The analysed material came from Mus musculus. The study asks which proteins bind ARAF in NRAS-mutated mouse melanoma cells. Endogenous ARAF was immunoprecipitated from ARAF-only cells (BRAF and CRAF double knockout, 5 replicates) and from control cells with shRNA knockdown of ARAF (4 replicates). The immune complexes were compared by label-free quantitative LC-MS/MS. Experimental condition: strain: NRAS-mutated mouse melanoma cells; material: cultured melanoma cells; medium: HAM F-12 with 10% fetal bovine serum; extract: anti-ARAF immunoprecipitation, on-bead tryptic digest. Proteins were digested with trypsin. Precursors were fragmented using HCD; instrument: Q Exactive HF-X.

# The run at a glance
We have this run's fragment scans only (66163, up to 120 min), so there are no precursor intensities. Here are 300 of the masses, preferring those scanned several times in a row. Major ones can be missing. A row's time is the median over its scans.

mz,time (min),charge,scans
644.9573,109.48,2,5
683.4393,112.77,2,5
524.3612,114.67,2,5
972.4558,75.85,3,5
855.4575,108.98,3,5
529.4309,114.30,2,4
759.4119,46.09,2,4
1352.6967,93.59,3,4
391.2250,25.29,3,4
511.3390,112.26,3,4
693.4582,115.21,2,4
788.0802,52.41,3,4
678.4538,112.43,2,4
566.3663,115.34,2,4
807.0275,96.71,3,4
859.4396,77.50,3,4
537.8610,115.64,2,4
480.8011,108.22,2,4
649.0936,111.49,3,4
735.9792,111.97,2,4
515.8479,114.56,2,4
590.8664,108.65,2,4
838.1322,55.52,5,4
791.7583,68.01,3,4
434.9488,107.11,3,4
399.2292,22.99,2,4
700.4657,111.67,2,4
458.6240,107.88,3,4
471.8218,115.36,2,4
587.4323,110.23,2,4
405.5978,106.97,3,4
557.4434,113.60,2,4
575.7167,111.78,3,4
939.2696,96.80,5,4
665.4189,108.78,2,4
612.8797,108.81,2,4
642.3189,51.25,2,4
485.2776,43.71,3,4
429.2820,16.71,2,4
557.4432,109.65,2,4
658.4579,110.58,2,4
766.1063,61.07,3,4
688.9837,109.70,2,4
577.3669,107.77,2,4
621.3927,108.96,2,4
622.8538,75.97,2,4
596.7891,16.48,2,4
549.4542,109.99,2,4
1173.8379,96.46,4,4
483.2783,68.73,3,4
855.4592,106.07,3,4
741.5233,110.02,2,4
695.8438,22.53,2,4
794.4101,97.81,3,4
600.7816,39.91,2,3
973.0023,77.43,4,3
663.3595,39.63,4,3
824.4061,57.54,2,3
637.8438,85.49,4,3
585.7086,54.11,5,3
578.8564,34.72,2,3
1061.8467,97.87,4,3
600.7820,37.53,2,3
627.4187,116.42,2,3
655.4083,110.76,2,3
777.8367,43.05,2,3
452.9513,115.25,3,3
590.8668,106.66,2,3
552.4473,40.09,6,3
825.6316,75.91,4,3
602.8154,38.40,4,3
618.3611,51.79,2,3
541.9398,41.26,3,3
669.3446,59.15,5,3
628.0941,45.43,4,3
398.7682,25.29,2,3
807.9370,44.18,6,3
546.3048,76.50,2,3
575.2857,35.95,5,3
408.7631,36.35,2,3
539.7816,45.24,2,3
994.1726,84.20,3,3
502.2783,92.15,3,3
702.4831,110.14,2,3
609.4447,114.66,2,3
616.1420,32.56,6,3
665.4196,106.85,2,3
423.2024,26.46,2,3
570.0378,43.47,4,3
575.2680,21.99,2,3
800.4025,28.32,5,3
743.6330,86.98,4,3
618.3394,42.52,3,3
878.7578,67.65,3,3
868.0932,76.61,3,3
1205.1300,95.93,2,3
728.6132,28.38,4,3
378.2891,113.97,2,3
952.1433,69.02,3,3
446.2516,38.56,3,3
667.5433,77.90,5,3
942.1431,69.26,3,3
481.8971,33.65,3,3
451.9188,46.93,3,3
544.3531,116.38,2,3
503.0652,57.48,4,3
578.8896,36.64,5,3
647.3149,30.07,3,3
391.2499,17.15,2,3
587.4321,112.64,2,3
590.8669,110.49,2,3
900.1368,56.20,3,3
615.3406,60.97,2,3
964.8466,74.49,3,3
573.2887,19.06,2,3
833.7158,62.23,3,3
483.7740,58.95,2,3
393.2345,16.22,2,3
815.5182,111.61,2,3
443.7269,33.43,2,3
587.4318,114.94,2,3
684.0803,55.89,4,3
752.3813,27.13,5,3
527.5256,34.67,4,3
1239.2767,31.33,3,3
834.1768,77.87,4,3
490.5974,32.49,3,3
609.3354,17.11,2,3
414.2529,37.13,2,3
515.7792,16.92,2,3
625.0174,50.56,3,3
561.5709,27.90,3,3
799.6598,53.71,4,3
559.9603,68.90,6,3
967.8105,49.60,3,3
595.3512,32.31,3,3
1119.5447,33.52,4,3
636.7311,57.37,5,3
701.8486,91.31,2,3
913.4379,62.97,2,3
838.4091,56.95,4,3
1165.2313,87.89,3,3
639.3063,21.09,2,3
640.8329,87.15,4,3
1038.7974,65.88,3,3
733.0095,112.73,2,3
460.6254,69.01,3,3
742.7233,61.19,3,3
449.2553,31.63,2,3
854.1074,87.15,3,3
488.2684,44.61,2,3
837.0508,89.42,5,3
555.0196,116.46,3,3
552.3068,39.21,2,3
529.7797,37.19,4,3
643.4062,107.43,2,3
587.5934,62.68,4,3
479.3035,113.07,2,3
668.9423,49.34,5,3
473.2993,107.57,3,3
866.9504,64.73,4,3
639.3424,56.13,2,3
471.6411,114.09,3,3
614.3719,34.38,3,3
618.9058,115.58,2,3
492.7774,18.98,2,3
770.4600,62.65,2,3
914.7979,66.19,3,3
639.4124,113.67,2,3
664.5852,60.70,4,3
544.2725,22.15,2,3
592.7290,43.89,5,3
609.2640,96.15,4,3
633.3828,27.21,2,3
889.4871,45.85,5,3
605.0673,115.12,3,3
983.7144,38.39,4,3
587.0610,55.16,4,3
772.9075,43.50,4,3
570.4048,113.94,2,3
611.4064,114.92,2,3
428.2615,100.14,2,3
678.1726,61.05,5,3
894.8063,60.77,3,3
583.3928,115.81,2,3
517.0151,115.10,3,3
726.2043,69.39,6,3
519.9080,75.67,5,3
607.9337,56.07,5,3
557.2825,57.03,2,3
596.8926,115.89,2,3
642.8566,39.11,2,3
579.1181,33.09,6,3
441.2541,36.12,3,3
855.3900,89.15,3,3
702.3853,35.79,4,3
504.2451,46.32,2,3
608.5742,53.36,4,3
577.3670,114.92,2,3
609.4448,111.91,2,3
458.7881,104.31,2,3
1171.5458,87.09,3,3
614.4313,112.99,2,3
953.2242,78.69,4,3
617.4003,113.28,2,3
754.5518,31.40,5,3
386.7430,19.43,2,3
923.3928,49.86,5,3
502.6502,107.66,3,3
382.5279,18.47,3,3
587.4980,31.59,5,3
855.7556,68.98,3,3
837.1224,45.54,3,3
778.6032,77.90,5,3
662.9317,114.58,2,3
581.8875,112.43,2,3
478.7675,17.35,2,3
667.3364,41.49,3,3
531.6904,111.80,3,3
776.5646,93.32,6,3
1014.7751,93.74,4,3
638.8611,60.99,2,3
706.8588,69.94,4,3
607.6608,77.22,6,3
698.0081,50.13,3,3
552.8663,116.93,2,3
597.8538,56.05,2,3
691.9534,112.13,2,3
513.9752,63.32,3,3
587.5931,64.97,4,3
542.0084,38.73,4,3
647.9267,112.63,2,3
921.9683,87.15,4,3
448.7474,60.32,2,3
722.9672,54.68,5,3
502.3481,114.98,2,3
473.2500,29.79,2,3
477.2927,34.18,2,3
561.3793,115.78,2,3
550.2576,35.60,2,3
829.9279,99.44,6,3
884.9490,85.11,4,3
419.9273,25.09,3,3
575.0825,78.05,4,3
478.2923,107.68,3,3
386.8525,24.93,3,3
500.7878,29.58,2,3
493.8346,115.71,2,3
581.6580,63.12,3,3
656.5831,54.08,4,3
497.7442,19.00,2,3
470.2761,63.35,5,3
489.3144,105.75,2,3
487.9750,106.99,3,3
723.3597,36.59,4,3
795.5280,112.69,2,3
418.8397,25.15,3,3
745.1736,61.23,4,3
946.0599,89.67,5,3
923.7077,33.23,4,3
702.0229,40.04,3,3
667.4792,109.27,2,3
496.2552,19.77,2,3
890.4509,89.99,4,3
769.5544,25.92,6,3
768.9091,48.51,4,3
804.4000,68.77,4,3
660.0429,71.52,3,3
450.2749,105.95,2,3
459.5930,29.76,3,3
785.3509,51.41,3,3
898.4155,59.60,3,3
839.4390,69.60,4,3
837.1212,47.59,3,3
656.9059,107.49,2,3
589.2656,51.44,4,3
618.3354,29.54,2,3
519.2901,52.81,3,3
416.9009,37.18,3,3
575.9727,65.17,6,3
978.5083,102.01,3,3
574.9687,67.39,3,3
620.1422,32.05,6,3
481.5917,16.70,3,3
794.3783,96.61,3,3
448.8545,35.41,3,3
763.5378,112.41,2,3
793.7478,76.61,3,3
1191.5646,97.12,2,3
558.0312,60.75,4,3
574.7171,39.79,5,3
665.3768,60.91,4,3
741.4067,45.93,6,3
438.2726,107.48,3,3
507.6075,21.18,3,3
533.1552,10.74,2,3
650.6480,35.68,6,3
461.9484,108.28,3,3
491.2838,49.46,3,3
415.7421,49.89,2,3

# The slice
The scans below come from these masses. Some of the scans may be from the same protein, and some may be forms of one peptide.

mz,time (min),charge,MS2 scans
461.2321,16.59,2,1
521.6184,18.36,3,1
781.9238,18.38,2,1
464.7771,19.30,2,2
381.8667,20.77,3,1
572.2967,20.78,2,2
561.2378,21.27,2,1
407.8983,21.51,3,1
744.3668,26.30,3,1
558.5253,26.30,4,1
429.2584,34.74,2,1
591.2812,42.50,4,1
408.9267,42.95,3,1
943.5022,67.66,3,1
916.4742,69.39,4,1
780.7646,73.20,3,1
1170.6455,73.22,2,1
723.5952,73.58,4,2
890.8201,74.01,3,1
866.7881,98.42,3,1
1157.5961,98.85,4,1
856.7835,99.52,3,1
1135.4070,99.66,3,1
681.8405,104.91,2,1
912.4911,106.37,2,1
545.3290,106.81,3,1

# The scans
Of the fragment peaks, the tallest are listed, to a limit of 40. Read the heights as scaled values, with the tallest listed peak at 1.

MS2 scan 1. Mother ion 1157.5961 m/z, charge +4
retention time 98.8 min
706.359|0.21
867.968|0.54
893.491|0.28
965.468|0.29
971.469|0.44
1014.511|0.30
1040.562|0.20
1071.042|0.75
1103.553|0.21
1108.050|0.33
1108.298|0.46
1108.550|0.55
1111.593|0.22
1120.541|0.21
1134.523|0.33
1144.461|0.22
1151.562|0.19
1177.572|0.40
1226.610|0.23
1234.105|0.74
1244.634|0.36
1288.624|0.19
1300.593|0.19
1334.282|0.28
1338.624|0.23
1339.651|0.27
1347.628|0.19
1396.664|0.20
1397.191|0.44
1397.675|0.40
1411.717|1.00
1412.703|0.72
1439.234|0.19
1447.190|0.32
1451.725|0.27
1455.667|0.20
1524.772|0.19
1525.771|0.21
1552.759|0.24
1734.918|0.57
Peptide candidates:
* AKPGPQDIIERPFYDLWNPDNPLDTPLIGQDAFFLEQTKK (prob. 60%)
Explained peaks: y12 2+ 706.359 | y15 2+ 867.968 | y7 893.491 | y8 1040.562 | b18 2+ 1071.042 | y9 1111.593 | y10 1226.610 | b21 2+ 1234.105 | b24 2+ 1396.664 | y12 1411.717 | b25 2+ 1447.190 | b38 3+ 1451.725 | y13 1524.772 | y13 isotope 1525.771 | y15 1734.918

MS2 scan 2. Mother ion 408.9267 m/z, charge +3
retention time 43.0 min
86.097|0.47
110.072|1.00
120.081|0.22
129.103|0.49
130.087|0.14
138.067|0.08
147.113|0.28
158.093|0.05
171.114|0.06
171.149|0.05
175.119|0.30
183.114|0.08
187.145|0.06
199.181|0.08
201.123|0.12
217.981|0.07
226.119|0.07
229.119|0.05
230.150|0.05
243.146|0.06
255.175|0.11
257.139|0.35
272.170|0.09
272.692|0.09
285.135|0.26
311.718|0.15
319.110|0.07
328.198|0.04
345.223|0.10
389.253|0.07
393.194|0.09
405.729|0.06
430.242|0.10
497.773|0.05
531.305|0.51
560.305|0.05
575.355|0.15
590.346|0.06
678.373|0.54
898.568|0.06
Peptide candidates:
* NVLSLPIVNKK (prob. 90%)
Explained peaks: immonium L/I 86.097 | y1-H2O 129.103 | y1-NH3 130.087 | y1 147.113 | y3 389.253 | y8 898.568

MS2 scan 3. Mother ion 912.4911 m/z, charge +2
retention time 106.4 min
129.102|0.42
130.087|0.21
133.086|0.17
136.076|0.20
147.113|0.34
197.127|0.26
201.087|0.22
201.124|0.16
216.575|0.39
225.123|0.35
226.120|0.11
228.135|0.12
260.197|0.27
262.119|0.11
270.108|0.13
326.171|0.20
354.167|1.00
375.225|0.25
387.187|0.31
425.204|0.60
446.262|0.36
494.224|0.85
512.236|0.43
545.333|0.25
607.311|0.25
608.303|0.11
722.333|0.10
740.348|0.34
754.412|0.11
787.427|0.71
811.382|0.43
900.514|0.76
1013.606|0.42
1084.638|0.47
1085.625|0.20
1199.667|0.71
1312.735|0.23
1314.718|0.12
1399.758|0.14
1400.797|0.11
Peptide candidates:
* (pyro)-QLEASLDALLNQVADLK (prob. 99%)
Explained peaks: y1-H2O 129.102 | y1-NH3 130.087 | y1 147.113 | a2 197.127 | internal EA 201.087 | internal SL 201.124 | b2 225.123 | internal LN 228.135 | y2 260.197 | a3 326.171 | b3 354.167 | y3 375.225 | internal ASLD 387.187 | b4 425.204 | y4 446.262 | b5-H2O 494.224 | b5 512.236 | y5 545.333 | b6-H2O 607.311 | b7-H2O 722.333 | b7 740.348 | y7 787.427 | b8 811.382 | y8 900.514 | y9 1013.606 | y10 1084.638 | y11 1199.667

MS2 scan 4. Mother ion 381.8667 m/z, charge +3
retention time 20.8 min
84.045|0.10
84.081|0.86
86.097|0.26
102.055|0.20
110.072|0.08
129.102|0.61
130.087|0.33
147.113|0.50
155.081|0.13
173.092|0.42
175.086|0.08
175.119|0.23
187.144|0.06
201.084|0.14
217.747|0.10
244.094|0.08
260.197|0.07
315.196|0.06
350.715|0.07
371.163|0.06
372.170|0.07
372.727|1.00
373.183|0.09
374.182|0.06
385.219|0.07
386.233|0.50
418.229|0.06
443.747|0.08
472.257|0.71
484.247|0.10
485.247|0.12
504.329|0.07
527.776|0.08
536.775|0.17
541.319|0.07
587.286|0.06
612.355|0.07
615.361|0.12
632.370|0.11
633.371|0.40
Peptide candidates:
* AEGDAAALNRR (prob. 99%)
Explained peaks: immonium E-H2O 84.045 | immonium L/I 86.097 | immonium E 102.055 | a2 173.092 | y1 175.119 | b2 201.084 | internal GDA 244.094 | y5 2+ 315.196 | y6 2+ 350.715 | y7 2+ 386.233 | y8 2+ 443.747 | y9 2+ 472.257 | y10-H2O 2+ 527.776 | y10 2+ 536.775 | y4-NH3 541.319 | y5-NH3 612.355

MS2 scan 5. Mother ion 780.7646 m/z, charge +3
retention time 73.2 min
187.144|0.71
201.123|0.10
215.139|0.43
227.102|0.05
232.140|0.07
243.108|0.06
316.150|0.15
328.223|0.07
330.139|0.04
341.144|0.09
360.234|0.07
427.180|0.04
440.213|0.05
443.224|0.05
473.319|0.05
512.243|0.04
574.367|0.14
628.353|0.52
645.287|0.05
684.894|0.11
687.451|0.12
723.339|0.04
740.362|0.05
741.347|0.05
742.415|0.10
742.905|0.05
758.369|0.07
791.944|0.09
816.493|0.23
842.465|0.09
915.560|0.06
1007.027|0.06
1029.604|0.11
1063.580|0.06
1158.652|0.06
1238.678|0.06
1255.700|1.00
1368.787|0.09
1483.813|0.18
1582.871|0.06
Peptide candidates:
* TILSNQTVDIPENVEITLKGR (prob. 99%)
Explained peaks: a2 187.144 | internal LS 201.123 | b2 215.139 | internal PE 227.102 | y2 232.140 | internal NQ 243.108 | internal TVD 316.150 | b3 328.223 | internal SNQ 330.139 | internal PEN 341.144 | y3 360.234 | internal PENV 440.213 | internal LSNQ 443.224 | y4 473.319 | y5 574.367 | y11 2+ 628.353 | y12 2+ 684.894 | y6 687.451 | y13 2+ 742.415 | y14 2+ 791.944 | y7 816.493 | y15 2+ 842.465 | y8 915.560 | y18 2+ 1007.027 | y9 1029.604 | y19 2+ 1063.580 | y10 1158.652 | y11-NH3 1238.678 | y11 1255.700 | y12 1368.787 | y13 1483.813 | y14 1582.871

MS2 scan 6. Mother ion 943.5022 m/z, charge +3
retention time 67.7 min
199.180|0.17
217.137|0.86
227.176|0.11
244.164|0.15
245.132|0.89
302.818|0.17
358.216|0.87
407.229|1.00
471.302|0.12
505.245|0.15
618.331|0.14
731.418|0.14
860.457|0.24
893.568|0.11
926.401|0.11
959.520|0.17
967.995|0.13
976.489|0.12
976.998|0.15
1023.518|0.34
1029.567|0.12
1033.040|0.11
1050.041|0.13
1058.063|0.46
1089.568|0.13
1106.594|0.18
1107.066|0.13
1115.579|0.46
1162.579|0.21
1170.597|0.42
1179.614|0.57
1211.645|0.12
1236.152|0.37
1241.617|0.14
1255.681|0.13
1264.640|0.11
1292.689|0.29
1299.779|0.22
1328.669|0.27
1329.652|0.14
Peptide candidates:
* MILIQDGSQNTNVDKPLRIIGDPYK (prob. 90%)
Explained peaks: internal IL-CO 199.180 | a2 217.137 | internal IL 227.176 | b2 245.132 | b3 358.216 | y3 407.229 | b4 471.302 | y19 2+ 1058.063 | y20-NH3 2+ 1107.066 | y20 2+ 1115.579 | y21-H2O 2+ 1170.597 | y21 2+ 1179.614 | b22 2+ 1211.645 | y22 2+ 1236.152 | y23 2+ 1292.689 | y11 1299.779

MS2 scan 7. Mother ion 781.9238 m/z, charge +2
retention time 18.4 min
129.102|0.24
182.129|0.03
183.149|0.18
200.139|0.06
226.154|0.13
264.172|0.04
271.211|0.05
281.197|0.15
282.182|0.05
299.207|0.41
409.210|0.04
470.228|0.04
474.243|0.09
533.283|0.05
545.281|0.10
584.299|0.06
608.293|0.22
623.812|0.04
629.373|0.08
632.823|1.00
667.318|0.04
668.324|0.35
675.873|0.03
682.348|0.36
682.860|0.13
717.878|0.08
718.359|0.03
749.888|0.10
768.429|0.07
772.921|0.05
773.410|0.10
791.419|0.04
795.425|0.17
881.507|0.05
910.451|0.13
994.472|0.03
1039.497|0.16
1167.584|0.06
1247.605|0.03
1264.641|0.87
Peptide candidates:
* KAVPKEDIHAGGGGAR (prob. 99%)
Explained peaks: b2-H2O 182.129 | b2 200.139 | internal PK 226.154 | a3 271.211 | b3-H2O 281.197 | b3-NH3 282.182 | b3 299.207 | internal PKED 470.228 | y6 474.243 | y7 545.281 | y12 2+ 584.299 | y13-H2O 2+ 623.812 | y13 2+ 632.823 | y8 682.348 | y15 2+ 717.878 | b7 768.429 | prec-H2O 2+ 772.921 | prec-NH3 2+ 773.410 | y9 795.425 | b8 881.507 | y10 910.451 | y11 1039.497 | y12 1167.584 | y13-NH3 1247.605 | y13 1264.641

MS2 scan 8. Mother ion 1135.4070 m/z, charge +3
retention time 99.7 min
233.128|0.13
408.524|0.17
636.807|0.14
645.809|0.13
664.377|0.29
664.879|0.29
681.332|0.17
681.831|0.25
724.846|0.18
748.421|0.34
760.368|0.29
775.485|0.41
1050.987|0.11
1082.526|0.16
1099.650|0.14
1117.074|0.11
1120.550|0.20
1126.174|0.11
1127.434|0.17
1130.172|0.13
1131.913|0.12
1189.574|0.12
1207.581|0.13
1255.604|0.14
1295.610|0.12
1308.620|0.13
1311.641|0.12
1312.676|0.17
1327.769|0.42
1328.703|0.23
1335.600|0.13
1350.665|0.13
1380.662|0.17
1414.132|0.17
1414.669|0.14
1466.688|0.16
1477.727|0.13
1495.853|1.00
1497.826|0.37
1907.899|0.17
Peptide candidates: no reliable match

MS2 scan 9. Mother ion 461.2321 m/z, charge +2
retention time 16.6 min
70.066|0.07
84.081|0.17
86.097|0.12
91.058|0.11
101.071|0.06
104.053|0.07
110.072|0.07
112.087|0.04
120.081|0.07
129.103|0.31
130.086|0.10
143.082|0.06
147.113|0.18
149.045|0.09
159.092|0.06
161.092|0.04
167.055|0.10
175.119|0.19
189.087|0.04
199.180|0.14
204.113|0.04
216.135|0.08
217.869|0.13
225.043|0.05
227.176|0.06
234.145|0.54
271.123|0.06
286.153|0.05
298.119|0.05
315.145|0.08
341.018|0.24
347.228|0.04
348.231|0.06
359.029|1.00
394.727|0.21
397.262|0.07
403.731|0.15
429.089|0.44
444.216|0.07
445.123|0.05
Peptide candidates: not identified

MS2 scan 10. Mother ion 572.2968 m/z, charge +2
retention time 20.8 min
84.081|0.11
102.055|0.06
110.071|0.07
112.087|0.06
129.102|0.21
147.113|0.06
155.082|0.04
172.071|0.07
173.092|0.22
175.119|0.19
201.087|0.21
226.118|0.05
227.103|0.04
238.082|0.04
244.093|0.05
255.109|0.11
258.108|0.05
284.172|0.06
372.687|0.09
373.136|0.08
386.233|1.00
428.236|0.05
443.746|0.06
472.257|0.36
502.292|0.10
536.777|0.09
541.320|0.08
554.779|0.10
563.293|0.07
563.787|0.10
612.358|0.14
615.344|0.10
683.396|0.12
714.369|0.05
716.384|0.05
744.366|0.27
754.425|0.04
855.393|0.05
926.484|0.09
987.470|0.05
Same neutral mass as scan 4, in a different charge state and at about the same time. Shared peaks include scan 4's b2, y1, y7 2+, y8 2+, y9 2+ and y10 2+.
Peptide candidates:
* AEGDAAALNRR (prob. 99%)
Explained peaks: immonium E 102.055 | immonium R-NH3 112.087 | a2 173.092 | y1 175.119 | b2 201.087 | internal GDA 244.093 | b3 258.108 | b4 373.136 | y7 2+ 386.233 | y3-NH3 428.236 | y8 2+ 443.746 | y9 2+ 472.257 | y10 2+ 536.777 | y4-NH3 541.320 | prec-H2O 2+ 563.293 | prec-NH3 2+ 563.787 | y5-NH3 612.358 | y6-NH3 683.396 | y7-NH3 754.425 | y9-NH3 926.484

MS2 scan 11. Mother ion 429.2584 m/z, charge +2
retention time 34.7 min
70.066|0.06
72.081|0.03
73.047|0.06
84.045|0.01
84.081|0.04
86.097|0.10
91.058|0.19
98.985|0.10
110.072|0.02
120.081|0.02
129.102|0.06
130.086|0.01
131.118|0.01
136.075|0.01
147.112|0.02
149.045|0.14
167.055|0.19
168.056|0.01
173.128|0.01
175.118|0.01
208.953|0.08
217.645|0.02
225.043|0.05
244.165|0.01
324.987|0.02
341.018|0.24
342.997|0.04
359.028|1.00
Peptide candidates: no confident match

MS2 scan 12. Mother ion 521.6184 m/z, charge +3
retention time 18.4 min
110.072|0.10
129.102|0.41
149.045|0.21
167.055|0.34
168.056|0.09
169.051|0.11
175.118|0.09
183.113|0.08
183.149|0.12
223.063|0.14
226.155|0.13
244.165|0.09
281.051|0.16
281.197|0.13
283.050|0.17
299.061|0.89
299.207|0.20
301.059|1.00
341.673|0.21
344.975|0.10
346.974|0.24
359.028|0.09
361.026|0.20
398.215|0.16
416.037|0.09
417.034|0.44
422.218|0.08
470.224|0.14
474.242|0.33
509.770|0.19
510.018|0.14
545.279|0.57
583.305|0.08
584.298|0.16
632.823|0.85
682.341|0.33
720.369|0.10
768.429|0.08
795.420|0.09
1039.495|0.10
The same neutral mass as scan 7, in a different charge state and at about the same time. Recurring here: scan 7's b7, y6, y7, y8, y9, y11, y12 2+ and y13 2+.
Peptide candidates:
* KAVPKEDIHAGGGGAR (prob. 99%)
Explained peaks: immonium H 110.072 | y1 175.118 | b2-NH3 183.113 | b3-H2O 281.197 | b3 299.207 | y8 2+ 341.673 | y9 2+ 398.215 | y13 3+ 422.218 | internal PKED 470.224 | y6 474.242 | y7 545.279 | internal PKEDI 583.305 | y12 2+ 584.298 | y13 2+ 632.823 | y8 682.341 | internal PKEDIH 720.369 | b7 768.429 | y9 795.420 | y11 1039.495

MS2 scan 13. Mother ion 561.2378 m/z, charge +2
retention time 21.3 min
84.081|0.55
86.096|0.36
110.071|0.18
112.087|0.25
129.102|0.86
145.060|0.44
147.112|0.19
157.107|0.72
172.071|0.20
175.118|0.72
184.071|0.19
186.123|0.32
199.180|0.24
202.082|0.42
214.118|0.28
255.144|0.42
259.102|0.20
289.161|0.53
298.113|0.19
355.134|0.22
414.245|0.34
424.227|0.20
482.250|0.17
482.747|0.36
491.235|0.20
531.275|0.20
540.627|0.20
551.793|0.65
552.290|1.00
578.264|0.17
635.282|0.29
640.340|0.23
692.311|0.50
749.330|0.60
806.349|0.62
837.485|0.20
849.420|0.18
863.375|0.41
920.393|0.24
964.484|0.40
Peptide candidates:
* SGGGGGGGGSW(ox)GGR (prob. 90%)
Explained peaks: immonium R-NH3 112.087 | b2 145.060 | y1-H2O 157.107 | internal GGG 172.071 | y1 175.118 | b3-H2O 184.071 | b3 202.082 | b4 259.102 | y3 289.161 | b5-H2O 298.113 | b6-H2O 355.134 | y4 491.235 | y5 578.264 | y6 635.282 | y7 692.311 | y8 749.330 | y9 806.349 | y10 863.375 | y11 920.393

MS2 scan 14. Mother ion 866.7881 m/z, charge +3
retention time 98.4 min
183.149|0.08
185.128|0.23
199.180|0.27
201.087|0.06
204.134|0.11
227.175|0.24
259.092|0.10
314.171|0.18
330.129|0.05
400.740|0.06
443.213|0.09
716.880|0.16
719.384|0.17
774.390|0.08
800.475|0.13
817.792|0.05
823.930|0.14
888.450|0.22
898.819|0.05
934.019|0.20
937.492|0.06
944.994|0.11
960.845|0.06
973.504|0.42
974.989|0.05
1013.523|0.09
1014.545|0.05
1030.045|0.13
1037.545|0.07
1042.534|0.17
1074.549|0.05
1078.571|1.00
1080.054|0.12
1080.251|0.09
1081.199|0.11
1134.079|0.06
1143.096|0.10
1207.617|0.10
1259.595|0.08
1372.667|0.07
Peptide candidates:
* LAEEPLGLEVDQFLEDVRLQER (prob. 99%)
Explained peaks: b2 185.128 | internal AE 201.087 | internal EE 259.092 | b3 314.171 | internal AEE 330.129 | y6 2+ 400.740 | b4 443.213 | y11 2+ 716.880 | y12 2+ 774.390 | y6 800.475 | y13 2+ 823.930 | y14 2+ 888.450 | y15 2+ 944.994 | y16 2+ 973.504 | y17 2+ 1030.045 | y18 2+ 1078.571 | y19-H2O 2+ 1134.079 | y19 2+ 1143.096 | y20 2+ 1207.617

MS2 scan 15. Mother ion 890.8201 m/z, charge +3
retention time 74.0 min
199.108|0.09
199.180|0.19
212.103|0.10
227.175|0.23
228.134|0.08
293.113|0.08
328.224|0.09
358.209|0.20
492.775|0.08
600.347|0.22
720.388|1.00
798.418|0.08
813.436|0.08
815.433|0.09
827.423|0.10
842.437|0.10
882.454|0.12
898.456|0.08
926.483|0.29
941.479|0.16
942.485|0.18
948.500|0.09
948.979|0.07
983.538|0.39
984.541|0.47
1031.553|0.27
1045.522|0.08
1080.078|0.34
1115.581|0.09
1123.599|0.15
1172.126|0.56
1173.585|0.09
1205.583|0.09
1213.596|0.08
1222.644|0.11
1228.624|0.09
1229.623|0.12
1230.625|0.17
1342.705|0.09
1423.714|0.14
Peptide candidates:
* LLTPSPPLPEPERVVTSAADIPQSR (prob. 90%)
Explained peaks: a2 199.180 | b2 227.175 | b3 328.224 | y5 600.347 | y15 2+ 813.436 | y23 3+ 815.433 | y17 2+ 926.483 | y19 2+ 1031.553 | y10 1045.522 | y20 2+ 1080.078 | y21 2+ 1123.599 | y22 2+ 1172.126 | y23 2+ 1222.644

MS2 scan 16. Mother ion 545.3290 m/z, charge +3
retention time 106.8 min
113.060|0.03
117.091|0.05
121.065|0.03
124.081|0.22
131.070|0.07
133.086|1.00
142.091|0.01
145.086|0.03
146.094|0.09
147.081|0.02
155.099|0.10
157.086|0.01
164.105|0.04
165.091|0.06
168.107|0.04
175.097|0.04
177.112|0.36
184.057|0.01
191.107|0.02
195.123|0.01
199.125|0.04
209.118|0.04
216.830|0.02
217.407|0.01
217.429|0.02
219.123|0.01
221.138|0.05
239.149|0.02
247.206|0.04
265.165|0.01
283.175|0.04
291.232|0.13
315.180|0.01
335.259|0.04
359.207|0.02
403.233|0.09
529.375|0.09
Peptide candidates: unknown

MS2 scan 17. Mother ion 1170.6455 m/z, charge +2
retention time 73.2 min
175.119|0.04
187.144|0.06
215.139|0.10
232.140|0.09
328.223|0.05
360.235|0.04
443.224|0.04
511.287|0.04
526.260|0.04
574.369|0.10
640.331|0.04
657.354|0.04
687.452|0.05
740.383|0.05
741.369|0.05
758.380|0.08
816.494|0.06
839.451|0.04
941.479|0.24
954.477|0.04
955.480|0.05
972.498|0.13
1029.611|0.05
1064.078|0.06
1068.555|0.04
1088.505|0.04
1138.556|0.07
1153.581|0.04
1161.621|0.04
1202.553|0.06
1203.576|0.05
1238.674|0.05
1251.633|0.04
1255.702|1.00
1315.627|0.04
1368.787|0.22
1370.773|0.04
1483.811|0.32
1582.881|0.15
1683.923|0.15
The same neutral mass as scan 5, at another charge and at about the same time. Shared peaks include that scan's y5, y6, y7, y9, y11, y12, y13 and y14.
Peptide candidates:
* TILSNQTVDIPENVEITLKGR (prob. 99%)
Explained peaks: y1 175.119 | a2 187.144 | b2 215.139 | y2 232.140 | b3 328.223 | y3 360.235 | internal LSNQ 443.224 | b5-H2O 511.287 | y5 574.369 | b6-NH3 640.331 | b6 657.354 | y6 687.452 | y7 816.494 | b9-NH3 955.480 | b9 972.498 | y9 1029.611 | b10-NH3 1068.555 | y11-NH3 1238.674 | y11 1255.702 | y12 1368.787 | y13 1483.811 | y14 1582.881 | y15 1683.923

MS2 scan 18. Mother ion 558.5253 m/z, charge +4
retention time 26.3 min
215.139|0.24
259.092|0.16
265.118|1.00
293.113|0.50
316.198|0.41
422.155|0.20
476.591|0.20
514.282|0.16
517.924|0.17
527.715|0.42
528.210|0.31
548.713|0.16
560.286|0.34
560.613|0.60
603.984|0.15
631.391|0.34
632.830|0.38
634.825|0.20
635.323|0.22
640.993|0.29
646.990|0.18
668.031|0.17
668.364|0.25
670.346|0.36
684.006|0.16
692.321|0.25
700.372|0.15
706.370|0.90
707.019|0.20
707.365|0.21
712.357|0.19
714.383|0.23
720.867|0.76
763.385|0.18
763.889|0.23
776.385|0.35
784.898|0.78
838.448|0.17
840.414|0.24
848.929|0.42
Peptide candidates:
* YEELQQTAGRHGDDLRNTK (prob. 90%)
Explained peaks: internal EE 259.092 | a2 265.118 | b2 293.113 | y5 2+ 316.198 | b3 422.155 | y16 3+ 603.984 | y5 631.391 | y11 2+ 634.825 | y11 2+ isotope 635.323 | y17 3+ 646.990 | y12 2+ 670.346 | y13-NH3 2+ 712.357 | y13 2+ 720.867 | y14-NH3 2+ 776.385 | y14 2+ 784.898 | y15-NH3 2+ 840.414 | y15 2+ 848.929

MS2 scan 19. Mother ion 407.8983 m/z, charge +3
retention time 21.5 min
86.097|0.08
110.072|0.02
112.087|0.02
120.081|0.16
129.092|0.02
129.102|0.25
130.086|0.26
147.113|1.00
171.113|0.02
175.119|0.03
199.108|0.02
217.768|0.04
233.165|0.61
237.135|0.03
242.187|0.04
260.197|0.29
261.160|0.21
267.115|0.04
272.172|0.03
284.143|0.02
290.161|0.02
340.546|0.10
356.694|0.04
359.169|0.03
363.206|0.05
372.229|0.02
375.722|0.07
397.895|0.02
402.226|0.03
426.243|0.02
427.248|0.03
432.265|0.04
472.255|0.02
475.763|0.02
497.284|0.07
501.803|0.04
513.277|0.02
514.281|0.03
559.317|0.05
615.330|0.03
Peptide candidates:
* SDRIPRPQPR (prob. 90%)
Explained peaks: immonium L/I 86.097 | immonium R-NH3 112.087 | y1 175.119 | y2 272.172 | y8 3+ 340.546 | b3 359.169 | b6 2+ 363.206 | y6 2+ 375.722 | prec-NH3 3+ 402.226 | y7 2+ 432.265 | b4 472.255 | b8 2+ 475.763 | y4 497.284 | y8-NH3 2+ 501.803 | y9-NH3 2+ 559.317

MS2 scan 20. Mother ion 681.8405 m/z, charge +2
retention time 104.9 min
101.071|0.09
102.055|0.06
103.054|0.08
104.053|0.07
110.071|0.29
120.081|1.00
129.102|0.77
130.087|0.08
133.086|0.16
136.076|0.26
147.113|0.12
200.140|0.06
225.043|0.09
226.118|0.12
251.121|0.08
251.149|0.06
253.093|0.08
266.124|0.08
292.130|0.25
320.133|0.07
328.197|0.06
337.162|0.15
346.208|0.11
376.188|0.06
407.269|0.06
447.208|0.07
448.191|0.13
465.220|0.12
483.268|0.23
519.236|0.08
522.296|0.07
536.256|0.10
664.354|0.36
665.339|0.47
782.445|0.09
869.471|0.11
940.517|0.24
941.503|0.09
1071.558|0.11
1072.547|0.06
Peptide candidates:
* SGFMASFLDFLK (prob. 99%)
Explained peaks: immonium M 104.053 | immonium F 120.081 | y1-H2O 129.102 | y1-NH3 130.087 | y1 147.113 | b3 292.130 | internal FLD 376.188 | y3 407.269 | y4 522.296 | y6 782.445 | y7 869.471 | y8 940.517 | y9 1071.558

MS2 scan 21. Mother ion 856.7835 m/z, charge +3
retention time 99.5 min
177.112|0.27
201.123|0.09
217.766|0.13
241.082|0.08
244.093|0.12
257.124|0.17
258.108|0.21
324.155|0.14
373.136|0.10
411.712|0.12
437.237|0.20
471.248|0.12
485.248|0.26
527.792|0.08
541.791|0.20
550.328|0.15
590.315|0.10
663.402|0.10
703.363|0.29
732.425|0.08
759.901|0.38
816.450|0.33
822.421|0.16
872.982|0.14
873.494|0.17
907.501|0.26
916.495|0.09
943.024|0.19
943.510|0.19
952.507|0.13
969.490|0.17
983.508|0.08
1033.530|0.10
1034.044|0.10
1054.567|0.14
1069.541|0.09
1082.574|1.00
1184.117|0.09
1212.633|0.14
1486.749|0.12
Peptide candidates:
* VSNRHLDFLPPELLLSAYLDQQ (prob. 90%)
Explained peaks: internal LS 201.123 | internal DQ 244.093 | y2-H2O 257.124 | y2-NH3 258.108 | internal PPE 324.155 | y3-NH3 373.136 | b7 2+ 411.712 | internal LPPE 437.237 | b8 2+ 485.248 | b9 2+ 541.791 | b10 2+ 590.315 | internal PPELLL 663.402 | b12 2+ 703.363 | b13 2+ 759.901 | b14 2+ 816.450 | b7 822.421 | b15 2+ 872.982 | b16-H2O 2+ 907.501 | b16 2+ 916.495 | b17-H2O 2+ 943.024 | b17-NH3 2+ 943.510 | b8 969.490 | y9-NH3 1033.530 | b9 1082.574

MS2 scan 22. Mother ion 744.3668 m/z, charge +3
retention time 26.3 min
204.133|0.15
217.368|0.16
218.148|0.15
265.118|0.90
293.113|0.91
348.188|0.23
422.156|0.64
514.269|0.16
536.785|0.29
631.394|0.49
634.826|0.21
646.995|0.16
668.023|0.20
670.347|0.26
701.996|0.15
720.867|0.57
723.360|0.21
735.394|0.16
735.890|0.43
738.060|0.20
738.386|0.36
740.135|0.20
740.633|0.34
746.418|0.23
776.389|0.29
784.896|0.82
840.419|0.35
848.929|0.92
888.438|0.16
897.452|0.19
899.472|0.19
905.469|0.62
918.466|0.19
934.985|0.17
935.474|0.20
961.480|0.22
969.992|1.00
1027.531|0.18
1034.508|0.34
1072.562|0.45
Same neutral mass as scan 18, at another charge and at about the same time. Recurring here: that scan's b3, y5, y11 2+, y12 2+, y13 2+, y14 2+, y15 2+ and y17 3+.
Peptide candidates:
* YEELQQTAGRHGDDLRNTK (prob. 99%)
Explained peaks: a2 265.118 | b2 293.113 | b3 422.156 | y5 631.394 | y11 2+ 634.826 | y17 3+ 646.995 | y12 2+ 670.347 | y13 2+ 720.867 | y6 746.418 | y14-NH3 2+ 776.389 | y14 2+ 784.896 | y15-NH3 2+ 840.419 | y15 2+ 848.929 | y16 2+ 905.469 | y8 918.466 | y17-NH3 2+ 961.480 | y17 2+ 969.992 | y18 2+ 1034.508

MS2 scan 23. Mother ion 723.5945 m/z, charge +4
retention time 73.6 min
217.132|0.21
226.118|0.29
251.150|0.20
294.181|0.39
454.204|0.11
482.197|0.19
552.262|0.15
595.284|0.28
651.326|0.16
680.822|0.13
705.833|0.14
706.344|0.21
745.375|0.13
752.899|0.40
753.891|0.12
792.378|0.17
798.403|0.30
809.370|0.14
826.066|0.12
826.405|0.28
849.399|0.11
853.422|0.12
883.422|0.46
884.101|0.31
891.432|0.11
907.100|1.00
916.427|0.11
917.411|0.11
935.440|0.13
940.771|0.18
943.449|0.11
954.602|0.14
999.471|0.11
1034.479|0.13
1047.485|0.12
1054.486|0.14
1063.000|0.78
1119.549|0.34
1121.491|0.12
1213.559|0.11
Peptide candidates:
* ATAGDTHLGGEDFDNRLVSHFVEEFK (prob. 99%)
Explained peaks: b3-H2O 226.118 | internal HL 251.150 | y2 294.181 | y4 552.262 | y5 651.326 | y25 4+ 705.833 | y12 2+ 752.899 | y20 3+ 792.378 | y6 798.403 | y21 3+ 826.066 | y21 3+ isotope 826.405 | y23 3+ 883.422 | y24 3+ 907.100 | b18 2+ 935.440 | y25 3+ 940.771 | y17 2+ 1034.479 | b20 2+ 1047.485 | y18-NH3 2+ 1054.486 | y18 2+ 1063.000 | y19 2+ 1119.549

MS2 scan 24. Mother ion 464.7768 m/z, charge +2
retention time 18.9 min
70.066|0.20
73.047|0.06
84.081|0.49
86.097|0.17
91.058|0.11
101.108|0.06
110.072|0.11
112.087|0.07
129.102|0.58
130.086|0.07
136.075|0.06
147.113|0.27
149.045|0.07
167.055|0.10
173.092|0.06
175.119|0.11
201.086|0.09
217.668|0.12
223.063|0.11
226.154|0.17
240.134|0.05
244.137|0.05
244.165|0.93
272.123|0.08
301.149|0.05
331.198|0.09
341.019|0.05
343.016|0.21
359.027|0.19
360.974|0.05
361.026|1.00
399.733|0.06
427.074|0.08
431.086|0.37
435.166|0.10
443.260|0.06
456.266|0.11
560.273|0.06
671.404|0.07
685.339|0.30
Peptide candidates:
* KEAAVVSPK (prob. 99%)
Explained peaks: immonium P 70.066 | immonium K-NH3 84.081 | a1 101.108 | y1-H2O 129.102 | y1-NH3 130.086 | y1 147.113 | y2-H2O 226.154 | b2-H2O 240.134 | y2 244.165 | internal EAA 272.123 | y3 331.198 | prec-NH3 2+ 456.266 | y7 671.404

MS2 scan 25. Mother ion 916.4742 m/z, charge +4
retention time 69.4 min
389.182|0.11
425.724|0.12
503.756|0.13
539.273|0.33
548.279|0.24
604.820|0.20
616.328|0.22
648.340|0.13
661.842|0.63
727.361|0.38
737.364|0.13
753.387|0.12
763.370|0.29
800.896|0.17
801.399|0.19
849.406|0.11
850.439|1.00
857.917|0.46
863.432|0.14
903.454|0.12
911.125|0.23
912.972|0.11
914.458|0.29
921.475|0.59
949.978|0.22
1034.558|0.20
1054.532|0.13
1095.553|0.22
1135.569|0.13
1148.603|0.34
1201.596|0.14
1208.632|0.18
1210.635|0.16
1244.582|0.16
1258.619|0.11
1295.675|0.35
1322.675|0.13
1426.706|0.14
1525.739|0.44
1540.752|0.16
Peptide candidates:
* MKEIAEAYLGHPVTNAVITVPAYFNDSQRQATK (prob. 60%)
Explained peaks: b3 389.182 | b12-H2O 2+ 661.842 | y13 2+ 763.370 | b16 2+ 863.432 | b17 2+ 912.972 | y29 3+ 1054.532 | y22 2+ 1210.635 | b12-H2O 1322.675 | y13 1525.739 | b14 1540.752
Likely co-fragmented peptide: NRHSLEISSALNMFNIAPHGPDISK, charge 3, m/z 916.81; its peaks: y6 616.328 | b6 737.364 | y7 753.387 | y8 850.439 | y9 921.475 | y10 1034.558 | b10 1095.553 | y11 1148.603 | b11 1208.632 | y12 1295.675 | y13 1426.706

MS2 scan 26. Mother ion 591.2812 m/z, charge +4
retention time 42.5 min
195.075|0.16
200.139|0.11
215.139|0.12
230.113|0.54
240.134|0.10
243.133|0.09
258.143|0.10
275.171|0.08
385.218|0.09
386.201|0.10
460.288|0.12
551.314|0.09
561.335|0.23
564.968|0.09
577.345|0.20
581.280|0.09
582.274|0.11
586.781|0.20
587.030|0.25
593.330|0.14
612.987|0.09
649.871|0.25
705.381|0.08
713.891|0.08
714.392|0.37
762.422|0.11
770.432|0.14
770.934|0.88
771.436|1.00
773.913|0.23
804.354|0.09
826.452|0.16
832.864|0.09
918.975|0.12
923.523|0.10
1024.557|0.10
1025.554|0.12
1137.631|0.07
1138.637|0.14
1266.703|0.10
Peptide candidates: not identified

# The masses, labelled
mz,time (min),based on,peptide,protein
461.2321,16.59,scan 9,not assigned,-
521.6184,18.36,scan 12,KAVPKEDIHAGGGGAR,Hnrnpa0
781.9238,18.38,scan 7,KAVPKEDIHAGGGGAR,Hnrnpa0
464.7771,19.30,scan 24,KEAAVVSPK,Prr11
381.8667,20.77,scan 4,AEGDAAALNRR,Tpm4
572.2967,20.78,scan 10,AEGDAAALNRR,Tpm4
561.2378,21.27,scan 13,SGGGGGGGGSW(ox)GGR,Hnrnpa0
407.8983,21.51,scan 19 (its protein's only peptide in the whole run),SDRIPRPQPR,Syncrip (rests on one peptide)
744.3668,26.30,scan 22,YEELQQTAGRHGDDLRNTK,"KRT5 of Homo sapiens (or a close relative), a contaminant"
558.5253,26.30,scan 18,YEELQQTAGRHGDDLRNTK,"KRT5 of Homo sapiens (or a close relative), a contaminant"
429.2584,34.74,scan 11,not assigned,-
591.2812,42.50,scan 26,not assigned,-
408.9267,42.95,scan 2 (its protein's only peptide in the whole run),NVLSLPIVNKK,Pde6c (rests on one peptide)
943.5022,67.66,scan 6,MILIQDGSQNTNVDKPLRIIGDPYK,Khsrp
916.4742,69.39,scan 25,MKEIAEAYLGHPVTNAVITVPAYFNDSQRQATK (uncertain),"Hspa1a (or a close relative), if the peptide is right"
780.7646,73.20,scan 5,TILSNQTVDIPENVEITLKGR,Rpl9
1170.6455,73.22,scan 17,TILSNQTVDIPENVEITLKGR,Rpl9
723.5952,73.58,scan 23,ATAGDTHLGGEDFDNRLVSHFVEEFK,Hspa1a (or a close relative)
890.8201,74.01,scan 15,LLTPSPPLPEPERVVTSAADIPQSR,Prr11
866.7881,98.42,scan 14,LAEEPLGLEVDQFLEDVRLQER,Nop53
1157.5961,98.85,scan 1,AKPGPQDIIERPFYDLWNPDNPLDTPLIGQDAFFLEQTKK (uncertain),"Nop53, if the peptide is right"
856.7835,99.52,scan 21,VSNRHLDFLPPELLLSAYLDQQ,R3hdm4
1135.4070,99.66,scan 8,not assigned,-
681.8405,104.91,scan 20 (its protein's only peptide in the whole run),SGFMASFLDFLK,Prr12 (rests on one peptide)
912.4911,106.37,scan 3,(pyro)-QLEASLDALLNQVADLK,Med8
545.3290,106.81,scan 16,not assigned,-

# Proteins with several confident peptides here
- Scans 7, 12 and 13: 2 peptides of Heterogeneous nuclear ribonucleoprotein A0 (Hnrnpa0, Q9CX86). These scans cover residues 172-187 and 273-286 of its 305 residues.
- Scans 15 and 24: 2 peptides of Proline-rich protein 11 (Prr11, Q8BHE0). These scans cover residues 22-55 of its 368 residues.